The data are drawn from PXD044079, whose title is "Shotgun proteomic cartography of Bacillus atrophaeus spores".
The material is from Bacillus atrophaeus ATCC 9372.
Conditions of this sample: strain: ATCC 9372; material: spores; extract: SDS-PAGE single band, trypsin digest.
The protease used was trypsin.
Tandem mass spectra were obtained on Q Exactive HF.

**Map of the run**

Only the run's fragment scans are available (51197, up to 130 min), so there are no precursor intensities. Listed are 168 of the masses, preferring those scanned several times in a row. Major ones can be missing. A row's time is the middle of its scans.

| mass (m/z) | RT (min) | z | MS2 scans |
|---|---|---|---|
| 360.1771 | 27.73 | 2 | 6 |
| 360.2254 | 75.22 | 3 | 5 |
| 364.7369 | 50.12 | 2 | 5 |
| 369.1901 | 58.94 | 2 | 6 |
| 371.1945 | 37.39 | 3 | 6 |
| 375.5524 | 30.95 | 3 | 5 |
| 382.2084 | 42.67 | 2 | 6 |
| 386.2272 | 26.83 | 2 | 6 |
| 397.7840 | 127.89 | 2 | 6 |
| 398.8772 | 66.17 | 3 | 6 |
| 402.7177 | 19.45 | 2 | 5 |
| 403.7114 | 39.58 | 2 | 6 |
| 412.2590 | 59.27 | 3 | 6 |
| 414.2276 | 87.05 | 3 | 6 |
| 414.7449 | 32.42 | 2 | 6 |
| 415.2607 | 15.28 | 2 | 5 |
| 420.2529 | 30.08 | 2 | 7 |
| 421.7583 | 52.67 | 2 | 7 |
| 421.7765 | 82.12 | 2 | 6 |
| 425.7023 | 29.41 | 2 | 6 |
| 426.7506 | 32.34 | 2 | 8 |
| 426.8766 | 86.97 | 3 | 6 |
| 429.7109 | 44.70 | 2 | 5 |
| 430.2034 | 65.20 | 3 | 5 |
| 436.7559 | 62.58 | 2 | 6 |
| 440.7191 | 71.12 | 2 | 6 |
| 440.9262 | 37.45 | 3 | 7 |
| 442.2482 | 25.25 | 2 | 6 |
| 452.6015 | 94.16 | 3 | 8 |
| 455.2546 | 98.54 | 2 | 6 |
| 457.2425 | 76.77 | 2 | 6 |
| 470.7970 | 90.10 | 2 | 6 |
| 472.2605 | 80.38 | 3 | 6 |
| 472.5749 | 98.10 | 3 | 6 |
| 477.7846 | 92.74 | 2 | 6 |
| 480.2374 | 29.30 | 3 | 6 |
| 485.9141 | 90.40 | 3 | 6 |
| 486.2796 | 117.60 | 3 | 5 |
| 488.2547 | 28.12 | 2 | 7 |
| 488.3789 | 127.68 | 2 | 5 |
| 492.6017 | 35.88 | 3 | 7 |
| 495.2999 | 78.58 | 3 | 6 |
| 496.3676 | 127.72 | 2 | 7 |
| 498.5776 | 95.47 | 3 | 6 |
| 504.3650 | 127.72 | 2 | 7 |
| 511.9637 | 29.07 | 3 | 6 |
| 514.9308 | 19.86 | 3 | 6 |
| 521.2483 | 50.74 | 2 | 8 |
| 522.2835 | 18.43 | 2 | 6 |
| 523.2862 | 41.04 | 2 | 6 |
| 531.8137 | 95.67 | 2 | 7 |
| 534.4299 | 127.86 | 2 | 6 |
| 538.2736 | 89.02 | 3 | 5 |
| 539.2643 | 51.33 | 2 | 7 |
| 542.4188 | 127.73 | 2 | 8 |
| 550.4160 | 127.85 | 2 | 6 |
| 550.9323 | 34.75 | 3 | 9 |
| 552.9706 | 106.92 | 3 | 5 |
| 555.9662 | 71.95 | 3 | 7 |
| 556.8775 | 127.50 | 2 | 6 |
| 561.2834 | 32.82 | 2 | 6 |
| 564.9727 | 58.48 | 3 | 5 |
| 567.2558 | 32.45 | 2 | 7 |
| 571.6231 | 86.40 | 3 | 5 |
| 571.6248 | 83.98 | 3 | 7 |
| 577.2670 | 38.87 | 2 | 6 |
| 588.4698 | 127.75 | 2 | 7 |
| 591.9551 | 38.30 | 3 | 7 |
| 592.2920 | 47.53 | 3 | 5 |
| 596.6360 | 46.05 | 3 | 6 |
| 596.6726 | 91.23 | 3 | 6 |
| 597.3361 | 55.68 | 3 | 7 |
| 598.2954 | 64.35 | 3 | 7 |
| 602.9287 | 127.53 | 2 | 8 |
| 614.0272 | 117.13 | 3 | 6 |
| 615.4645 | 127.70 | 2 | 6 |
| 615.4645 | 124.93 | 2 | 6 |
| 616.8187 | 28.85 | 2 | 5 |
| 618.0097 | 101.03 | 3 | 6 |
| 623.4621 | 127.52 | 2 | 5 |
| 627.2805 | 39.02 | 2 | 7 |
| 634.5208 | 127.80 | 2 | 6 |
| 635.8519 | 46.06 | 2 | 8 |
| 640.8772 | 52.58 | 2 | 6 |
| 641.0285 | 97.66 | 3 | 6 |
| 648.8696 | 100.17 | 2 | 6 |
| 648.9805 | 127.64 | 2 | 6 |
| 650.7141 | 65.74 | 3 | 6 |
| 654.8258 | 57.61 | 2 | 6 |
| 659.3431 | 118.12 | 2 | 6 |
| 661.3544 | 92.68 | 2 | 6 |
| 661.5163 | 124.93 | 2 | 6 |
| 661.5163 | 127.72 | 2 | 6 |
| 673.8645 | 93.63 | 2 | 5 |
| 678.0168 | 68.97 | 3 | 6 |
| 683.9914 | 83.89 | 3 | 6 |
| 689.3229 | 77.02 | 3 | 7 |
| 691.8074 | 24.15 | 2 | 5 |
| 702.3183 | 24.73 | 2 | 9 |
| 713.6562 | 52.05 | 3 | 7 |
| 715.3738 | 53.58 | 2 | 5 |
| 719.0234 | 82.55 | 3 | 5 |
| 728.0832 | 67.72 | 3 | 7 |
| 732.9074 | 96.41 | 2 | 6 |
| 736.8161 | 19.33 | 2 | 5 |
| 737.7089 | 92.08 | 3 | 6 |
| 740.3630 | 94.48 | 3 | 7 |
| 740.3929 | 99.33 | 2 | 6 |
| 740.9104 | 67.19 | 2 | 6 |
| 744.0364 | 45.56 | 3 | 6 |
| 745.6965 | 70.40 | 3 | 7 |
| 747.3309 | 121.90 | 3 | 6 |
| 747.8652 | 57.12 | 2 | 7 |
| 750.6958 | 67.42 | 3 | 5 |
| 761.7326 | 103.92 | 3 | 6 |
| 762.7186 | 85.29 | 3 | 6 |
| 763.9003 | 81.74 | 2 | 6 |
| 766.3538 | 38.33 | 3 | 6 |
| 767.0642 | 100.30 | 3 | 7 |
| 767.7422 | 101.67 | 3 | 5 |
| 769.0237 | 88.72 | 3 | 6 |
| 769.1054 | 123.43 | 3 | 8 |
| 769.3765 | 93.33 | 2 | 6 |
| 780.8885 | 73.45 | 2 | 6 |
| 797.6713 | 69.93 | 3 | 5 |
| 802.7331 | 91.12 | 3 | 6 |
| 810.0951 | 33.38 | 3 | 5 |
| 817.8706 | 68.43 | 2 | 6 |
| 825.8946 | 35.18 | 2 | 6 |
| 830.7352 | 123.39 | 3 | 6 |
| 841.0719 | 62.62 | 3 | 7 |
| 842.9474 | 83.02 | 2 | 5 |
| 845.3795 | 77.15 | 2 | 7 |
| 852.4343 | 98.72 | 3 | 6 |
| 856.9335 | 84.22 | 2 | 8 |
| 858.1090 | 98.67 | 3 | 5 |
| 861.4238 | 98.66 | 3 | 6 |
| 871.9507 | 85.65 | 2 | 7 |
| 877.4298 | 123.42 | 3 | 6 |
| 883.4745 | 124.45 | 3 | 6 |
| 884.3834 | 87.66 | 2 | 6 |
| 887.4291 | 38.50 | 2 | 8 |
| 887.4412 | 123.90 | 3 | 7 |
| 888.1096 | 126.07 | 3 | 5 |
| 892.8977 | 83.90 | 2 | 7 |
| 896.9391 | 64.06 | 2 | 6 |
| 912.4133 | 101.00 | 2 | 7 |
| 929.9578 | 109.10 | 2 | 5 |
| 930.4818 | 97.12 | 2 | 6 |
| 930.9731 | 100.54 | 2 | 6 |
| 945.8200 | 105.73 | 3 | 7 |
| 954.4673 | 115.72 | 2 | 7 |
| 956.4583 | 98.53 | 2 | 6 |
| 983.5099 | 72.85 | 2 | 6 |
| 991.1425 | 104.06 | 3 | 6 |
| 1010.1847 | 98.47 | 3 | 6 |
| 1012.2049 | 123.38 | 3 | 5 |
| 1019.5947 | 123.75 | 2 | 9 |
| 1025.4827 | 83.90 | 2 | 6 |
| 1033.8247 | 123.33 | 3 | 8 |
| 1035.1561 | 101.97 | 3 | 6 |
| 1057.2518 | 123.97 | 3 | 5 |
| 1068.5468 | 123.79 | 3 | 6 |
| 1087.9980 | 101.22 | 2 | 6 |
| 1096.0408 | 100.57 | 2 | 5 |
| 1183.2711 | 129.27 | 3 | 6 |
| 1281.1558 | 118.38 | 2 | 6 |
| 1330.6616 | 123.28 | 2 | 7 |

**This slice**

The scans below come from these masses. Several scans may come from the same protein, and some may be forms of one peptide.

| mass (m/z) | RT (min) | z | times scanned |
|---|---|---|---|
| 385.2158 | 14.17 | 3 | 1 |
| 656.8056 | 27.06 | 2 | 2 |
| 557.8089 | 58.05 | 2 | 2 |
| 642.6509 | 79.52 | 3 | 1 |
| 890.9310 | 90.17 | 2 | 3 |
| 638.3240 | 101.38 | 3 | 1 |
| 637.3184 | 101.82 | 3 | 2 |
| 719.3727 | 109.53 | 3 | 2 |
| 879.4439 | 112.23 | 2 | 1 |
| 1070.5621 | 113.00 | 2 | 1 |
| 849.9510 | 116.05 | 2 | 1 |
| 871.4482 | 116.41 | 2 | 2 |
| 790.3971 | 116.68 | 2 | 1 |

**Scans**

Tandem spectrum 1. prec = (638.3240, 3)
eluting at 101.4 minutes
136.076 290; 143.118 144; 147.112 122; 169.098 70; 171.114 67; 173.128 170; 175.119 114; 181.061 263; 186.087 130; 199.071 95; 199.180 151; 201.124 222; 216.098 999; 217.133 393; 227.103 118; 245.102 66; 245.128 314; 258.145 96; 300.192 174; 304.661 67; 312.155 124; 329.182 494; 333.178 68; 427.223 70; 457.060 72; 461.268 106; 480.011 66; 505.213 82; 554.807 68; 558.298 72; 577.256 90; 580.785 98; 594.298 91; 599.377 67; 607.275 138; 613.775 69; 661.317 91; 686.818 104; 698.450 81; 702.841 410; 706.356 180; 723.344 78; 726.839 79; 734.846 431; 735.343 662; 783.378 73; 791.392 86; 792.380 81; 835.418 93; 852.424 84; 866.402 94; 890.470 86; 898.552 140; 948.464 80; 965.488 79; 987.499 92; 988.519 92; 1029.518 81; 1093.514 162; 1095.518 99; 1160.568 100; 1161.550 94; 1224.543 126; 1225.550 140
Assignment: SQLIPFM(ox)EELMNKGEK isolated at M+3
Chance of being right: 0.50
Alternatives: SQLIPFMEELM(ox)NKGEK isolated at M+3 (confidence 0.45)
The doubt is over which residue is modified.
Protein: UTP--glucose-1-phosphate uridylyltransferase (BATR1942_15735, A0ABM5M1Q4)
Annotated peaks for the first candidate:
136.076 290 none; 143.118 144 none; 147.112 122 y1+; 169.098 70 none; 171.114 67 none; 173.128 170 none; 175.119 114 none; 181.061 263 none; 186.087 130 none; 199.071 95 b2-NH3+; 199.180 151 none; 201.124 222 none; 216.098 999 b2+; 217.133 393 none; 227.103 118 none; 245.102 66 none; 245.128 314 none; 258.145 96 y2-H2O+; 300.192 174 none; 304.661 67 none; 312.155 124 b3-NH3+; 329.182 494 b3+; 333.178 68 y3+; 427.223 70 none; 457.060 72 none; 461.268 106 y4+; 480.011 66 none; 505.213 82 none; 554.807 68 none; 558.298 72 y5-NH3+; 577.256 90 none; 580.785 98 none; 594.298 91 none; 599.377 67 none; 607.275 138 none; 613.775 69 none; 661.317 91 none; 686.818 104 none; 698.450 81 none; 702.841 410 y12-CH4SO++; 706.356 180 y6+; 723.344 78 none; 726.839 79 none; 734.846 431 y12++; 735.343 662 y12++ M+1; 783.378 73 none; 791.392 86 y13++; 792.380 81 none; 835.418 93 none; 852.424 84 none; 866.402 94 none; 890.470 86 none; 898.552 140 none; 948.464 80 y8+; 965.488 79 none; 987.499 92 none; 988.519 92 none; 1029.518 81 none; 1093.514 162 none; 1095.518 99 none; 1160.568 100 y10-CH4SO+; 1161.550 94 none; 1224.543 126 y10+; 1225.550 140 y10+ M+1

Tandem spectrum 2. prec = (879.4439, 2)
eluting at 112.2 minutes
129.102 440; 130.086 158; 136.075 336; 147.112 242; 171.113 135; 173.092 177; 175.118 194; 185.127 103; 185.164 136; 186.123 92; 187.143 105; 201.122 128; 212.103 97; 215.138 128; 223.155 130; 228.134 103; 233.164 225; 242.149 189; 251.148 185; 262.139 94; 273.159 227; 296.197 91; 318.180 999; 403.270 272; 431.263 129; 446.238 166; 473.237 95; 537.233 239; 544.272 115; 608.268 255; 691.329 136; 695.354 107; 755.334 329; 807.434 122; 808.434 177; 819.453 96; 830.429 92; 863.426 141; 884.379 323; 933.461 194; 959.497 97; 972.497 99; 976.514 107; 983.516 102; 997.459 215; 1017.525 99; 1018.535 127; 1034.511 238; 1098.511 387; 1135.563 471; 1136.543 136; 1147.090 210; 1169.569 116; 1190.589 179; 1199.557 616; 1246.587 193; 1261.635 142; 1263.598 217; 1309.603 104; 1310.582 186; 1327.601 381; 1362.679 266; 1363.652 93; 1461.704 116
Assignment: LGFIQTTLEFAM(ox)QDK
Chance of being right: 0.99
Protein: UTP--glucose-1-phosphate uridylyltransferase (BATR1942_15735, A0ABM5M1Q4)
Annotated peaks:
129.102 440 y1-H2O+; 130.086 158 y1-NH3+; 136.075 336 none; 147.112 242 y1+; 171.113 135 b2+; 173.092 177 none; 175.118 194 none; 185.127 103 none; 185.164 136 none; 186.123 92 none; 187.143 105 none; 201.122 128 none; 212.103 97 none; 215.138 128 none; 223.155 130 none; 228.134 103 none; 233.164 225 none; 242.149 189 none; 251.148 185 none; 262.139 94 y2+; 273.159 227 none; 296.197 91 none; 318.180 999 b3+; 403.270 272 a4+; 431.263 129 b4+; 446.238 166 int. GFIQ; 473.237 95 y4-CH4SO+; 537.233 239 y4+; 544.272 115 y5-CH4SO+; 608.268 255 y5+; 691.329 136 none; 695.354 107 none; 755.334 329 y6+; 807.434 122 none; 808.434 177 none; 819.453 96 none; 830.429 92 none; 863.426 141 none; 884.379 323 y7+; 933.461 194 y8-CH4SO+; 959.497 97 none; 972.497 99 none; 976.514 107 none; 983.516 102 none; 997.459 215 y8+; 1017.525 99 none; 1018.535 127 none; 1034.511 238 y9-CH4SO+; 1098.511 387 y9+; 1135.563 471 y10-CH4SO+; 1136.543 136 none; 1147.090 210 none; 1169.569 116 none; 1190.589 179 none; 1199.557 616 y10+; 1246.587 193 none; 1261.635 142 none; 1263.598 217 none; 1309.603 104 y11-H2O+; 1310.582 186 y11-NH3+; 1327.601 381 none; 1362.679 266 none; 1363.652 93 none; 1461.704 116 none

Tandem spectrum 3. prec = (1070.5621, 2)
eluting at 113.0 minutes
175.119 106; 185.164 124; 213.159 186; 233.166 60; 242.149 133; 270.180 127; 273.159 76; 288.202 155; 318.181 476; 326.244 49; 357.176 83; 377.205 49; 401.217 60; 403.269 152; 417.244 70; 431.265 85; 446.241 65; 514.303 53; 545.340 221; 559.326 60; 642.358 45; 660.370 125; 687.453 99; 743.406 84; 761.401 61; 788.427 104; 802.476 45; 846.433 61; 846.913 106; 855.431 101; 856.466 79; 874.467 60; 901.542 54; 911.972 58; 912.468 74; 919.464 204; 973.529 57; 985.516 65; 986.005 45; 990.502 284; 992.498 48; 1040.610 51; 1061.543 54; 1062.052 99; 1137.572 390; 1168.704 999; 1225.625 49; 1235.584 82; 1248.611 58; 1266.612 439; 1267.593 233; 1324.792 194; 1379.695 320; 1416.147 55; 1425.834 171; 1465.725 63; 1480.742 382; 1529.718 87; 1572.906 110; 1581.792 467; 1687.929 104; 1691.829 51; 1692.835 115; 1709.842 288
Relative to scan 2, this peptide measures about 382.24 Da heavier. The peaks in common include scan 2's b3+ and b4+. Moved by the same mass: scan 2's y4+ to 919.464 (y7+ here), y5+ to 990.502 (y8+ here), y6+ to 1137.572 (y9+ here), y7+ to 1266.612 (y10+ here), y8+ to 1379.695 (y11+ here).
Assignment: LGFIQTTLEFAMQDKELR
Chance of being right: 0.99
Protein: UTP--glucose-1-phosphate uridylyltransferase (BATR1942_15735, A0ABM5M1Q4)
Annotated peaks:
175.119 106 y1+; 185.164 124 none; 213.159 186 none; 233.166 60 none; 242.149 133 int. IQ; 270.180 127 none; 273.159 76 none; 288.202 155 y2+; 318.181 476 b3+; 326.244 49 none; 357.176 83 none; 377.205 49 none; 401.217 60 none; 403.269 152 a4+; 417.244 70 y3+; 431.265 85 b4+; 446.241 65 int. GFIQ; 514.303 53 none; 545.340 221 y4+; 559.326 60 b5+; 642.358 45 b6-H2O+; 660.370 125 b6+; 687.453 99 none; 743.406 84 b7-H2O+; 761.401 61 none; 788.427 104 y6+; 802.476 45 none; 846.433 61 none; 846.913 106 y14-NH3++; 855.431 101 y14++; 856.466 79 none; 874.467 60 none; 901.542 54 none; 911.972 58 y15++; 912.468 74 y15++ M+1; 919.464 204 y7+; 973.529 57 none; 985.516 65 none; 986.005 45 none; 990.502 284 y8+; 992.498 48 none; 1040.610 51 none; 1061.543 54 parent-H2O++; 1062.052 99 parent-NH3++; 1137.572 390 y9+; 1168.704 999 none; 1225.625 49 none; 1235.584 82 none; 1248.611 58 y10-H2O+; 1266.612 439 y10+; 1267.593 233 none; 1324.792 194 none; 1379.695 320 y11+; 1416.147 55 none; 1425.834 171 none; 1465.725 63 none; 1480.742 382 b13+; 1529.718 87 none; 1572.906 110 none; 1581.792 467 y13+; 1687.929 104 none; 1691.829 51 y14-H2O+; 1692.835 115 y14-NH3+; 1709.842 288 y14+

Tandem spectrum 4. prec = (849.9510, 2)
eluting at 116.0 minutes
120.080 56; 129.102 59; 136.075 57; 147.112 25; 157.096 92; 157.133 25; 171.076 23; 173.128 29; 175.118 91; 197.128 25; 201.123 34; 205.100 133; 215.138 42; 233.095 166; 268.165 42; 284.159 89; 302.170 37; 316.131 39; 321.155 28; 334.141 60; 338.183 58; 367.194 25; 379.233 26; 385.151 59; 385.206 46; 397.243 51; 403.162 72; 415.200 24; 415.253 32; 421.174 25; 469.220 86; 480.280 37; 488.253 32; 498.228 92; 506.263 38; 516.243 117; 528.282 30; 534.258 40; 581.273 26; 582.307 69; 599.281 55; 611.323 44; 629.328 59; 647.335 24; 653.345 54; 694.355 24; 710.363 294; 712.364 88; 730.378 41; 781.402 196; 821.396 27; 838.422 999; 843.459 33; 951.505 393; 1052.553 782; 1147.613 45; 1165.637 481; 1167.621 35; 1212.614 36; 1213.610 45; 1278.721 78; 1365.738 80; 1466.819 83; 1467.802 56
Assignment: TMTSLLTLGAGALMYR
Chance of being right: 0.99
Protein: DUF3918 domain-containing protein (BATR1942_11450, A0ABN3ZAP9)
Annotated peaks:
120.080 56 none; 129.102 59 none; 136.075 57 immonium Y; 147.112 25 none; 157.096 92 none; 157.133 25 none; 171.076 23 none; 173.128 29 int. SL-CO; 175.118 91 y1+; 197.128 25 int. LT-H2O; 201.123 34 int. SL; 205.100 133 a2+; 215.138 42 int. LT; 233.095 166 b2+; 268.165 42 none; 284.159 89 int. TSL-H2O; 302.170 37 int. TSL; 316.131 39 b3-H2O+; 321.155 28 y2-NH3+; 334.141 60 b3+; 338.183 58 y2+; 367.194 25 none; 379.233 26 none; 385.151 59 none; 385.206 46 none; 397.243 51 none; 403.162 72 b4-H2O+; 415.200 24 none; 415.253 32 int. TSLL; 421.174 25 b4+; 469.220 86 y3+; 480.280 37 none; 488.253 32 none; 498.228 92 none; 506.263 38 a5+; 516.243 117 b5-H2O+; 528.282 30 none; 534.258 40 b5+; 581.273 26 none; 582.307 69 y4+; 599.281 55 none; 611.323 44 none; 629.328 59 b6-H2O+; 647.335 24 b6+; 653.345 54 y5+; 694.355 24 none; 710.363 294 y6+; 712.364 88 none; 730.378 41 b7-H2O+; 781.402 196 y7+; 821.396 27 y8-NH3+; 838.422 999 y8+; 843.459 33 b8-H2O+; 951.505 393 y9+; 1052.553 782 y10+; 1147.613 45 none; 1165.637 481 y11+; 1167.621 35 none; 1212.614 36 none; 1213.610 45 none; 1278.721 78 y12+; 1365.738 80 none; 1466.819 83 none; 1467.802 56 none

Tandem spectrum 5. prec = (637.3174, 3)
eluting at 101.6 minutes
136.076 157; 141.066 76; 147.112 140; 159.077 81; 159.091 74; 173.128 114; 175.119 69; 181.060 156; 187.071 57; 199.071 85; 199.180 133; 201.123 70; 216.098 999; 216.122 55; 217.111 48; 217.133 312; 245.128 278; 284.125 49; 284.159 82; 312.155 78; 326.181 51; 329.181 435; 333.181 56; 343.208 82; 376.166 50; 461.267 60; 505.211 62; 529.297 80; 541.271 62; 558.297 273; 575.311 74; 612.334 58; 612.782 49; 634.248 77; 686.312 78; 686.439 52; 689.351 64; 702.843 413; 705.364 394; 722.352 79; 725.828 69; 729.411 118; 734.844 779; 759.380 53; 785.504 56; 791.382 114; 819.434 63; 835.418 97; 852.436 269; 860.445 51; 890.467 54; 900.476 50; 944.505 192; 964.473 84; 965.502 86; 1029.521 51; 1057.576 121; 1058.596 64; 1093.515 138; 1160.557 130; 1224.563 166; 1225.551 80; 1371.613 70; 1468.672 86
Assignment: SQLIPFMEELM(ox)NKGEK
Chance of being right: 0.99
Protein: UTP--glucose-1-phosphate uridylyltransferase (BATR1942_15735, A0ABM5M1Q4)
Annotated peaks:
136.076 157 none; 141.066 76 none; 147.112 140 y1+; 159.077 81 int. GE-CO; 159.091 74 none; 173.128 114 none; 175.119 69 none; 181.060 156 none; 187.071 57 int. GE; 199.071 85 b2-NH3+; 199.180 133 none; 201.123 70 none; 216.098 999 b2+; 216.122 55 none; 217.111 48 none; 217.133 312 int. PF-CO; 245.128 278 int. PF; 284.125 49 none; 284.159 82 none; 312.155 78 b3-NH3+; 326.181 51 none; 329.181 435 b3+; 333.181 56 y3+; 343.208 82 none; 376.166 50 int. PFM; 461.267 60 y4+; 505.211 62 int. PFME; 529.297 80 none; 541.271 62 none; 558.297 273 none; 575.311 74 y5+; 612.334 58 none; 612.782 49 y10++; 634.248 77 int. PFMEE; 686.312 78 y11++; 686.439 52 none; 689.351 64 none; 702.843 413 y12-CH4SO++; 705.364 394 none; 722.352 79 y6+; 725.828 69 y12-H2O++; 729.411 118 none; 734.844 779 y12++; 759.380 53 y13-CH4SO++; 785.504 56 none; 791.382 114 y13++; 819.434 63 none; 835.418 97 y7+; 852.436 269 none; 860.445 51 none; 890.467 54 none; 900.476 50 y8-CH4SO+; 944.505 192 none; 964.473 84 y8+; 965.502 86 none; 1029.521 51 y9-CH4SO+; 1057.576 121 none; 1058.596 64 none; 1093.515 138 y9+; 1160.557 130 y10-CH4SO+; 1224.563 166 y10+; 1225.551 80 none; 1371.613 70 y11+; 1468.672 86 y12+

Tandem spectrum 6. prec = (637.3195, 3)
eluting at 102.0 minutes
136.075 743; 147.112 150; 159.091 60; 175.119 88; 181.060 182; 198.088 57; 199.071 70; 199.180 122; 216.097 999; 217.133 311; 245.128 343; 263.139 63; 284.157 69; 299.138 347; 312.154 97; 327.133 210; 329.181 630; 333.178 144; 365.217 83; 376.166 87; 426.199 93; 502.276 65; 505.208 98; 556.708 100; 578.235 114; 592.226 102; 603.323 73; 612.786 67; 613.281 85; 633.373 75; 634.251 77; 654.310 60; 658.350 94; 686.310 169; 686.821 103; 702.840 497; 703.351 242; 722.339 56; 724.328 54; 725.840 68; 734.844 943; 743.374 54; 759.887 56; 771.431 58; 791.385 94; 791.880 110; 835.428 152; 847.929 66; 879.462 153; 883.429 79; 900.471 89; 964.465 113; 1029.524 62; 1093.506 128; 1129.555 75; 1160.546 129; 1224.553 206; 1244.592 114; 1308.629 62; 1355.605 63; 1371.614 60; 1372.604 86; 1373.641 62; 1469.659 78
The same precursor as scan 5 and at about the same time. Shared peaks include scan 5's y8+, y9+, y10+, y10++, y11+, y11++, y12++ and y13++.
Assignment: SQLIPFMEELM(ox)NKGEK
Chance of being right: 0.99
Protein: UTP--glucose-1-phosphate uridylyltransferase (BATR1942_15735, A0ABM5M1Q4)
Annotated peaks:
136.075 743 none; 147.112 150 y1+; 159.091 60 none; 175.119 88 none; 181.060 182 none; 198.088 57 b2-H2O+; 199.071 70 b2-NH3+; 199.180 122 none; 216.097 999 b2+; 217.133 311 int. PF-CO; 245.128 343 int. PF; 263.139 63 none; 284.157 69 none; 299.138 347 none; 312.154 97 b3-NH3+; 327.133 210 none; 329.181 630 b3+; 333.178 144 y3+; 365.217 83 none; 376.166 87 int. PFM; 426.199 93 none; 502.276 65 none; 505.208 98 int. PFME; 556.708 100 none; 578.235 114 none; 592.226 102 none; 603.323 73 none; 612.786 67 y10++; 613.281 85 none; 633.373 75 none; 634.251 77 int. PFMEE; 654.310 60 none; 658.350 94 y6-CH4SO+; 686.310 169 y11++; 686.821 103 none; 702.840 497 y12-CH4SO++; 703.351 242 none; 722.339 56 y6+; 724.328 54 none; 725.840 68 y12-H2O++; 734.844 943 y12++; 743.374 54 none; 759.887 56 none; 771.431 58 y7-CH4SO+; 791.385 94 y13++; 791.880 110 none; 835.428 152 y7+; 847.929 66 y14++; 879.462 153 none; 883.429 79 none; 900.471 89 y8-CH4SO+; 964.465 113 y8+; 1029.524 62 none; 1093.506 128 y9+; 1129.555 75 none; 1160.546 129 none; 1224.553 206 y10+; 1244.592 114 none; 1308.629 62 none; 1355.605 63 none; 1371.614 60 y11+; 1372.604 86 none; 1373.641 62 none; 1469.659 78 none

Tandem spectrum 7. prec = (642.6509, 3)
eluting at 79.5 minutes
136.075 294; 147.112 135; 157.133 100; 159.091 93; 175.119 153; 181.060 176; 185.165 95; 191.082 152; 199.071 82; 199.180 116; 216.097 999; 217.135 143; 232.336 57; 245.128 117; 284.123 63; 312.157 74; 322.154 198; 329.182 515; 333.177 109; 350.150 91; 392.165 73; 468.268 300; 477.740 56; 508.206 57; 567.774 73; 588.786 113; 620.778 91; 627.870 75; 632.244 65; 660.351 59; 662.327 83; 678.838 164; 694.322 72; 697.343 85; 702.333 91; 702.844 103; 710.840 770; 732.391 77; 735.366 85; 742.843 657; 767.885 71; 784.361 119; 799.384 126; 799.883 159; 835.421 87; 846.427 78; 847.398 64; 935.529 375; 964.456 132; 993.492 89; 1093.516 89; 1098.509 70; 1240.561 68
Compared with scan 6, this peptide measures about 15.99 Da heavier. The peaks in common include scan 6's b2+, b3+, y1+, y3+, y7+ and y9+. Shifted by that mass, divided by the ion's charge: that scan's y10+ to 1240.561, y10++ to 620.778, y11++ to 694.322, y12++ to 742.843, y13++ to 799.384.
Assignment: SQLIPFM(ox)EELM(ox)NKGEK
Chance of being right: 0.99
Protein: UTP--glucose-1-phosphate uridylyltransferase (BATR1942_15735, A0ABM5M1Q4)
Annotated peaks:
136.075 294 none; 147.112 135 y1+; 157.133 100 none; 159.091 93 none; 175.119 153 none; 181.060 176 none; 185.165 95 none; 191.082 152 none; 199.071 82 b2-NH3+; 199.180 116 none; 216.097 999 b2+; 217.135 143 none; 232.336 57 none; 245.128 117 none; 284.123 63 none; 312.157 74 b3-NH3+; 322.154 198 none; 329.182 515 b3+; 333.177 109 y3+; 350.150 91 none; 392.165 73 int. PFM(ox); 468.268 300 none; 477.740 56 none; 508.206 57 none; 567.774 73 none; 588.786 113 y10-CH4SO++; 620.778 91 y10++; 627.870 75 none; 632.244 65 none; 660.351 59 none; 662.327 83 none; 678.838 164 none; 694.322 72 y11++; 697.343 85 none; 702.333 91 none; 702.844 103 none; 710.840 770 y12-CH4SO++; 732.391 77 none; 735.366 85 none; 742.843 657 y12++; 767.885 71 none; 784.361 119 none; 799.384 126 y13++; 799.883 159 y13++ M+1; 835.421 87 y7+; 846.427 78 none; 847.398 64 none; 935.529 375 none; 964.456 132 none; 993.492 89 none; 1093.516 89 y9+; 1098.509 70 none; 1240.561 68 y10+

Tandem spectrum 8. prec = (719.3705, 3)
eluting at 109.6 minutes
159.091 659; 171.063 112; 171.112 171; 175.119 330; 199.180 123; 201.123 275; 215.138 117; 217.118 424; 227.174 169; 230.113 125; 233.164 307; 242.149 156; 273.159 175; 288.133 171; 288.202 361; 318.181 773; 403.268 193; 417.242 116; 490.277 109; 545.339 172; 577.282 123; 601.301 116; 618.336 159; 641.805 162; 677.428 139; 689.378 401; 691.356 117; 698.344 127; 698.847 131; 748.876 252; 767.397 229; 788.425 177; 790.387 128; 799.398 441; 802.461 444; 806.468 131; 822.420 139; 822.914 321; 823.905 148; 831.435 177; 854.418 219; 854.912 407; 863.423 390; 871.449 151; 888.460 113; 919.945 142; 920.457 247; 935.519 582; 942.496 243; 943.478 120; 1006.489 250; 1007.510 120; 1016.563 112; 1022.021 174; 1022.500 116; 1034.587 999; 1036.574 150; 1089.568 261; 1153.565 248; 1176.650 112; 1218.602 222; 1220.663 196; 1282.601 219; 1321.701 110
Relative to scan 3, this peptide measures about 15.98 Da heavier. Recurring here: scan 3's b3+, y1+, y2+, y3+, y4+ and y6+. Shifted by that mass, divided by the ion's charge: scan 3's y8+ to 1006.489, y9+ to 1153.565, y10+ to 1282.601, y14++ to 863.423.
Assignment: LGFIQTTLEFAM(ox)QDKELR
Chance of being right: 0.99
Protein: UTP--glucose-1-phosphate uridylyltransferase (BATR1942_15735, A0ABM5M1Q4)
Annotated peaks:
159.091 659 none; 171.063 112 none; 171.112 171 b2+; 175.119 330 y1+; 199.180 123 none; 201.123 275 none; 215.138 117 none; 217.118 424 none; 227.174 169 none; 230.113 125 none; 233.164 307 none; 242.149 156 none; 273.159 175 none; 288.133 171 none; 288.202 361 y2+; 318.181 773 b3+; 403.268 193 none; 417.242 116 y3+; 490.277 109 none; 545.339 172 y4+; 577.282 123 y9++; 601.301 116 none; 618.336 159 none; 641.805 162 y10++; 677.428 139 none; 689.378 401 none; 691.356 117 none; 698.344 127 y11++; 698.847 131 y11++ M+1; 748.876 252 y12++; 767.397 229 y13-CH4SO++; 788.425 177 y6+; 790.387 128 y13-H2O++; 799.398 441 y13++; 802.461 444 none; 806.468 131 none; 822.420 139 none; 822.914 321 none; 823.905 148 none; 831.435 177 none; 854.418 219 y14-H2O++; 854.912 407 y14-NH3++; 863.423 390 y14++; 871.449 151 none; 888.460 113 none; 919.945 142 none; 920.457 247 none; 935.519 582 none; 942.496 243 y8-CH4SO+; 943.478 120 none; 1006.489 250 y8+; 1007.510 120 none; 1016.563 112 none; 1022.021 174 y17++; 1022.500 116 none; 1034.587 999 none; 1036.574 150 none; 1089.568 261 y9-CH4SO+; 1153.565 248 y9+; 1176.650 112 none; 1218.602 222 y10-CH4SO+; 1220.663 196 none; 1282.601 219 y10+; 1321.701 110 none

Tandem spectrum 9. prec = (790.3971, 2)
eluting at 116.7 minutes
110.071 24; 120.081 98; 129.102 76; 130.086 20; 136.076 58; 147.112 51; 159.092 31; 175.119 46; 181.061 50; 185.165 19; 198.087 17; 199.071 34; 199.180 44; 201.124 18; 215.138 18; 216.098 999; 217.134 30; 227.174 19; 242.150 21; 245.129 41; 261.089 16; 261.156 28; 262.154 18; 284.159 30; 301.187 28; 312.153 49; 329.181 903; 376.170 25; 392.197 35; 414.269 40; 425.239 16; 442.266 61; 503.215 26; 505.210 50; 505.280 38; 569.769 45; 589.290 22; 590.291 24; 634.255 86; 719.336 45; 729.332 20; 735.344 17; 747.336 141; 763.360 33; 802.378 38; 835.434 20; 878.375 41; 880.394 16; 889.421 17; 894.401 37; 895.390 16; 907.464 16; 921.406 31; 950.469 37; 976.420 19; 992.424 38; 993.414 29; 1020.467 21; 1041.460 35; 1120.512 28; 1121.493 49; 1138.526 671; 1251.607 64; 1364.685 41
Against scan 5, the neutral mass is about 330.15 Da lighter. The peaks in common include that scan's b2+, b3+ and y1+. Shifted by that mass, divided by the ion's charge: that scan's y6+ to 392.197 (y3+ here), y9+ to 763.360 (y6+ here), y10+ to 894.401 (y7+ here), y12+ to 1138.526 (y9+ here), y12++ to 569.769 (y9++ here).
Assignment: SQLIPFMEELMNK
Chance of being right: 0.99
Protein: UTP--glucose-1-phosphate uridylyltransferase (BATR1942_15735, A0ABM5M1Q4)
Annotated peaks:
110.071 24 none; 120.081 98 immonium F; 129.102 76 y1-H2O+; 130.086 20 y1-NH3+; 136.076 58 none; 147.112 51 y1+; 159.092 31 none; 175.119 46 none; 181.061 50 none; 185.165 19 none; 198.087 17 b2-H2O+; 199.071 34 b2-NH3+; 199.180 44 int. LI-CO; 201.124 18 none; 215.138 18 none; 216.098 999 b2+; 217.134 30 int. PF-CO; 227.174 19 int. LI; 242.150 21 int. QL; 245.129 41 int. PF; 261.089 16 int. ME; 261.156 28 y2+; 262.154 18 none; 284.159 30 none; 301.187 28 a3+; 312.153 49 b3-NH3+; 329.181 903 b3+; 376.170 25 int. PFM; 392.197 35 y3+; 414.269 40 a4+; 425.239 16 b4-NH3+; 442.266 61 b4+; 503.215 26 int. MEEL; 505.210 50 int. PFME; 505.280 38 y4+; 569.769 45 y9++; 589.290 22 none; 590.291 24 none; 634.255 86 int. PFMEE; 719.336 45 none; 729.332 20 none; 735.344 17 none; 747.336 141 int. PFMEEL; 763.360 33 y6+; 802.378 38 none; 835.434 20 none; 878.375 41 none; 880.394 16 none; 889.421 17 none; 894.401 37 y7+; 895.390 16 none; 907.464 16 none; 921.406 31 none; 950.469 37 none; 976.420 19 none; 992.424 38 none; 993.414 29 none; 1020.467 21 none; 1041.460 35 none; 1120.512 28 y9-H2O+; 1121.493 49 y9-NH3+; 1138.526 671 y9+; 1251.607 64 y10+; 1364.685 41 y11+

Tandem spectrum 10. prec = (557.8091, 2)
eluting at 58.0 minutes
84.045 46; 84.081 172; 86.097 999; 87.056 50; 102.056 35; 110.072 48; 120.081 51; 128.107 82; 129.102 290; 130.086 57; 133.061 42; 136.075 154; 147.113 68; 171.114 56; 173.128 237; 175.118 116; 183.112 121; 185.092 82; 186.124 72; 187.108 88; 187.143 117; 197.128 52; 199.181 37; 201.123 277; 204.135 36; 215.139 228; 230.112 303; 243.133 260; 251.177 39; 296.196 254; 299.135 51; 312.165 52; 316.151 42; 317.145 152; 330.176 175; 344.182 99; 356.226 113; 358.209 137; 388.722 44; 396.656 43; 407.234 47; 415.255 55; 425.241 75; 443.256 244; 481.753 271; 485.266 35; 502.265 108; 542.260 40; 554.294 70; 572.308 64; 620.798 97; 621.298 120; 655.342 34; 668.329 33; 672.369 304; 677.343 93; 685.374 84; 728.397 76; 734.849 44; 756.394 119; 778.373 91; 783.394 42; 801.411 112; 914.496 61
Assignment: SVTVVEAGPAGK
Chance of being right: 0.60
Alternatives: none of these (confidence 0.40)
Protein: Nuclease SbcCD subunit D (sbcD, A0ABM5LUY1), if the peptide is right
Annotated peaks:
84.045 46 immonium E-H2O; 84.081 172 immonium K-NH3; 86.097 999 none; 87.056 50 none; 102.056 35 immonium E; 110.072 48 none; 120.081 51 none; 128.107 82 none; 129.102 290 y1-H2O+; 130.086 57 y1-NH3+; 133.061 42 none; 136.075 154 none; 147.113 68 y1+; 171.114 56 none; 173.128 237 none; 175.118 116 none; 183.112 121 none; 185.092 82 none; 186.124 72 y2-H2O+; 187.108 88 b2+; 187.143 117 none; 197.128 52 none; 199.181 37 none; 201.123 277 none; 204.135 36 y2+; 215.139 228 none; 230.112 303 none; 243.133 260 none; 251.177 39 none; 296.196 254 none; 299.135 51 none; 312.165 52 none; 316.151 42 none; 317.145 152 none; 330.176 175 none; 344.182 99 none; 356.226 113 none; 358.209 137 none; 388.722 44 none; 396.656 43 none; 407.234 47 none; 415.255 55 none; 425.241 75 none; 443.256 244 none; 481.753 271 none; 485.266 35 none; 502.265 108 none; 542.260 40 none; 554.294 70 none; 572.308 64 none; 620.798 97 none; 621.298 120 none; 655.342 34 none; 668.329 33 none; 672.369 304 none; 677.343 93 none; 685.374 84 none; 728.397 76 y8+; 734.849 44 none; 756.394 119 none; 778.373 91 none; 783.394 42 none; 801.411 112 none; 914.496 61 none

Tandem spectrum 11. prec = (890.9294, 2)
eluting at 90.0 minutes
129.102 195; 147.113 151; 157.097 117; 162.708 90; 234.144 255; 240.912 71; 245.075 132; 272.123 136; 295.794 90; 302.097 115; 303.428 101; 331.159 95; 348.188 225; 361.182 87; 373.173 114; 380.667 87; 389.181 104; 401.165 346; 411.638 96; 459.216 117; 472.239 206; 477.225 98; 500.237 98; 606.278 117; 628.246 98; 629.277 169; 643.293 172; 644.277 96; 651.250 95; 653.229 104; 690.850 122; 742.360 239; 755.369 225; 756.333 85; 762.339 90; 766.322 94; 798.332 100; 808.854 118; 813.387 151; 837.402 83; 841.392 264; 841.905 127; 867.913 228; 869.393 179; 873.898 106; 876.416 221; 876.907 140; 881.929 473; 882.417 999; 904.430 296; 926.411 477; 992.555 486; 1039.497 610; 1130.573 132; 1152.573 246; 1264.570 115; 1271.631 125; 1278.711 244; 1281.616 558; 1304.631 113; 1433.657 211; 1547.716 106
Assignment: AANGLSEVYSWLEEGR
Chance of being right: 0.90
Protein: Nuclease SbcCD subunit D (sbcD, A0ABM5LUY1)
Annotated peaks:
129.102 195 none; 147.113 151 none; 157.097 117 none; 162.708 90 none; 234.144 255 none; 240.912 71 none; 245.075 132 none; 272.123 136 none; 295.794 90 none; 302.097 115 none; 303.428 101 none; 331.159 95 none; 348.188 225 none; 361.182 87 y3+; 373.173 114 none; 380.667 87 none; 389.181 104 none; 401.165 346 none; 411.638 96 none; 459.216 117 none; 472.239 206 none; 477.225 98 none; 500.237 98 none; 606.278 117 none; 628.246 98 none; 629.277 169 none; 643.293 172 b7+; 644.277 96 none; 651.250 95 none; 653.229 104 none; 690.850 122 none; 742.360 239 b8+; 755.369 225 none; 756.333 85 none; 762.339 90 none; 766.322 94 none; 798.332 100 none; 808.854 118 none; 813.387 151 none; 837.402 83 none; 841.392 264 none; 841.905 127 none; 867.913 228 none; 869.393 179 none; 873.898 106 none; 876.416 221 y7+; 876.907 140 none; 881.929 473 parent-H2O++; 882.417 999 parent-NH3++; 904.430 296 none; 926.411 477 none; 992.555 486 none; 1039.497 610 y8+; 1130.573 132 none; 1152.573 246 none; 1264.570 115 none; 1271.631 125 none; 1278.711 244 none; 1281.616 558 none; 1304.631 113 none; 1433.657 211 none; 1547.716 106 none

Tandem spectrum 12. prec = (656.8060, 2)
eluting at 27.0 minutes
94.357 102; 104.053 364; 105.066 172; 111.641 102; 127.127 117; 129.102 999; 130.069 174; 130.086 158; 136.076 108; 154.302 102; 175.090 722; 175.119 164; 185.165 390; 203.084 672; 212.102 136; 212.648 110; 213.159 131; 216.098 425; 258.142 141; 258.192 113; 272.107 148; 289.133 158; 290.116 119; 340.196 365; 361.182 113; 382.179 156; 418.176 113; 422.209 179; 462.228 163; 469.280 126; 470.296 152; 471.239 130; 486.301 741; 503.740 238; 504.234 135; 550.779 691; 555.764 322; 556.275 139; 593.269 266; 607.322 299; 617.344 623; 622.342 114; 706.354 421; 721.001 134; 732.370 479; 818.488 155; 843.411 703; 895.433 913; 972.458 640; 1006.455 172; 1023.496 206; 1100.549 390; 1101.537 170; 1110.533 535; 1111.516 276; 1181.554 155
Assignment: MASQYDMPNKK
Chance of being right: 0.99
Protein: DUF3918 domain-containing protein (BATR1942_11450, A0ABN3ZAP9)
Annotated peaks:
94.357 102 none; 104.053 364 immonium M; 105.066 172 none; 111.641 102 none; 127.127 117 none; 129.102 999 y1-H2O+; 130.069 174 none; 130.086 158 y1-NH3+; 136.076 108 immonium Y; 154.302 102 none; 175.090 722 a2+; 175.119 164 none; 185.165 390 none; 203.084 672 b2+; 212.102 136 int. PN; 212.648 110 none; 213.159 131 none; 216.098 425 int. SQ; 258.142 141 none; 258.192 113 none; 272.107 148 b3-H2O+; 289.133 158 none; 290.116 119 b3+; 340.196 365 int. PNK; 361.182 113 none; 382.179 156 none; 418.176 113 b4+; 422.209 179 none; 462.228 163 none; 469.280 126 y4-NH3+; 470.296 152 none; 471.239 130 int. MPNK; 486.301 741 y4+; 503.740 238 y8-NH3++; 504.234 135 none; 550.779 691 none; 555.764 322 y9++; 556.275 139 none; 593.269 266 none; 607.322 299 none; 617.344 623 y5+; 622.342 114 none; 706.354 421 none; 721.001 134 none; 732.370 479 y6+; 818.488 155 none; 843.411 703 none; 895.433 913 y7+; 972.458 640 none; 1006.455 172 y8-NH3+; 1023.496 206 y8+; 1100.549 390 none; 1101.537 170 none; 1110.533 535 y9+; 1111.516 276 none; 1181.554 155 y10+

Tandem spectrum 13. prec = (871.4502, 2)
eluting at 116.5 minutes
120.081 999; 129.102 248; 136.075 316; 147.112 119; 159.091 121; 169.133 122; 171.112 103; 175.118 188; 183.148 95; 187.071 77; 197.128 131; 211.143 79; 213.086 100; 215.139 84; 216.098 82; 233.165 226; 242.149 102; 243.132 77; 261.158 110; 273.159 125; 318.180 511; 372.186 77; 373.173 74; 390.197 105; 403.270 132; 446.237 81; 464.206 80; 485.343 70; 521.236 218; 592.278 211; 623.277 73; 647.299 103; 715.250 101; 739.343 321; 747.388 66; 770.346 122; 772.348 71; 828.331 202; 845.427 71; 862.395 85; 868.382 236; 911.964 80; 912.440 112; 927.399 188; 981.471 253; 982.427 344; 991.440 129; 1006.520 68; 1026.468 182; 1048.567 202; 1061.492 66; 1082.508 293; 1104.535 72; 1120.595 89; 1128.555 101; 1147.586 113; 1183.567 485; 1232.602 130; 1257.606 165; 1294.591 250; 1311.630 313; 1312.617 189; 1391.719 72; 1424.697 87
Compared with scan 2, the neutral mass is about 15.99 Da lighter. The peaks in common include that scan's b2+, b3+ and y1+. Moved by the same mass: that scan's y4+ to 521.236, y5+ to 592.278, y6+ to 739.343, y7+ to 868.382, y8+ to 981.471.
Assignment: LGFIQTTLEFAMQDK
Chance of being right: 0.90
Protein: UTP--glucose-1-phosphate uridylyltransferase (BATR1942_15735, A0ABM5M1Q4)
Annotated peaks:
120.081 999 immonium F; 129.102 248 y1-H2O+; 136.075 316 none; 147.112 119 y1+; 159.091 121 none; 169.133 122 none; 171.112 103 b2+; 175.118 188 none; 183.148 95 none; 187.071 77 none; 197.128 131 int. TL-H2O; 211.143 79 none; 213.086 100 none; 215.139 84 int. TL; 216.098 82 none; 233.165 226 int. FI-CO; 242.149 102 int. IQ; 243.132 77 int. LE; 261.158 110 int. FI; 273.159 125 none; 318.180 511 b3+; 372.186 77 y3-H2O+; 373.173 74 y3-NH3+; 390.197 105 y3+; 403.270 132 none; 446.237 81 int. GFIQ; 464.206 80 none; 485.343 70 none; 521.236 218 y4+; 592.278 211 y5+; 623.277 73 none; 647.299 103 y11-H2O++; 715.250 101 none; 739.343 321 y6+; 747.388 66 none; 770.346 122 none; 772.348 71 none; 828.331 202 none; 845.427 71 none; 862.395 85 none; 868.382 236 y7+; 911.964 80 none; 912.440 112 none; 927.399 188 none; 981.471 253 y8+; 982.427 344 none; 991.440 129 none; 1006.520 68 none; 1026.468 182 none; 1048.567 202 none; 1061.492 66 none; 1082.508 293 y9+; 1104.535 72 none; 1120.595 89 none; 1128.555 101 none; 1147.586 113 none; 1183.567 485 y10+; 1232.602 130 none; 1257.606 165 none; 1294.591 250 y11-NH3+; 1311.630 313 y11+; 1312.617 189 none; 1391.719 72 none; 1424.697 87 y12+

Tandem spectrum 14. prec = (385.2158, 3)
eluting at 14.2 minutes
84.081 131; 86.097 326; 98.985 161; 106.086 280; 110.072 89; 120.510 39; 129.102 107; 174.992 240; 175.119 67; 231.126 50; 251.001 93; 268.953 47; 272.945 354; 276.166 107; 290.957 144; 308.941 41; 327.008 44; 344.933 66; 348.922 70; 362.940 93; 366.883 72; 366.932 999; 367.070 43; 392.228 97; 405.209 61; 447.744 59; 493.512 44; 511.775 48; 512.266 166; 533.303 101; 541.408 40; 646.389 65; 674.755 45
Assignment: LQEHIKETR
Chance of being right: 0.99
Protein: ABC transporter membrane protein (BATR1942_02655, A0ABM5LUI9)
Annotated peaks:
84.081 131 immonium K-NH3; 86.097 326 immonium L/I; 98.985 161 none; 106.086 280 none; 110.072 89 immonium H; 120.510 39 none; 129.102 107 none; 174.992 240 none; 175.119 67 y1+; 231.126 50 none; 251.001 93 none; 268.953 47 none; 272.945 354 none; 276.166 107 y2+; 290.957 144 none; 308.941 41 none; 327.008 44 none; 344.933 66 none; 348.922 70 none; 362.940 93 none; 366.883 72 none; 366.932 999 none; 367.070 43 none; 392.228 97 y6++; 405.209 61 y3+; 447.744 59 y7-H2O++; 493.512 44 none; 511.775 48 y8-H2O++; 512.266 166 y8-NH3++; 533.303 101 y4+; 541.408 40 none; 646.389 65 y5+; 674.755 45 none

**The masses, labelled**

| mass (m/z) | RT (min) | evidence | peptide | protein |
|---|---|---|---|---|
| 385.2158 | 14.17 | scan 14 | LQEHIKETR | ABC transporter membrane protein (A0ABM5LUI9) |
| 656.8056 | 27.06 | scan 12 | MASQYDMPNKK | DUF3918 domain-containing protein (A0ABN3ZAP9) |
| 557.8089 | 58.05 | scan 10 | SVTVVEAGPAGK (uncertain) | sbcD, if the peptide is right |
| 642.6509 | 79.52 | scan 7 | SQLIPFM(ox)EELM(ox)NKGEK | UTP--glucose-1-phosphate uridylyltransferase (A0ABM5M1Q4) |
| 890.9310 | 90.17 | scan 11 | AANGLSEVYSWLEEGR | sbcD |
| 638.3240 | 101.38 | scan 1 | SQLIPFM(ox)EELMNKGEK isolated at M+3 (site uncertain) | UTP--glucose-1-phosphate uridylyltransferase (A0ABM5M1Q4) |
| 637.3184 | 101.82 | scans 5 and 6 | SQLIPFMEELM(ox)NKGEK | UTP--glucose-1-phosphate uridylyltransferase (A0ABM5M1Q4) |
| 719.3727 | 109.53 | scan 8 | LGFIQTTLEFAM(ox)QDKELR | UTP--glucose-1-phosphate uridylyltransferase (A0ABM5M1Q4) |
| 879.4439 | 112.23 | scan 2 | LGFIQTTLEFAM(ox)QDK | UTP--glucose-1-phosphate uridylyltransferase (A0ABM5M1Q4) |
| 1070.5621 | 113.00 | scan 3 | LGFIQTTLEFAMQDKELR | UTP--glucose-1-phosphate uridylyltransferase (A0ABM5M1Q4) |
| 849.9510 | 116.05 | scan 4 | TMTSLLTLGAGALMYR | DUF3918 domain-containing protein (A0ABN3ZAP9) |
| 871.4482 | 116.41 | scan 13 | LGFIQTTLEFAMQDK | UTP--glucose-1-phosphate uridylyltransferase (A0ABM5M1Q4) |
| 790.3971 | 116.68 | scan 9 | SQLIPFMEELMNK | UTP--glucose-1-phosphate uridylyltransferase (A0ABM5M1Q4) |

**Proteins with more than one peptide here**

- Scans 1, 2, 3, 5, 6, 7, 8, 9 and 13: 4 peptides of UTP--glucose-1-phosphate uridylyltransferase (BATR1942_15735, A0ABM5M1Q4). These scans cover residues 259-292 of its 292 residues.
- Scans 4 and 12: 2 peptides of DUF3918 domain-containing protein (BATR1942_11450, A0ABN3ZAP9). These scans cover residues 4-30 of its 43 residues.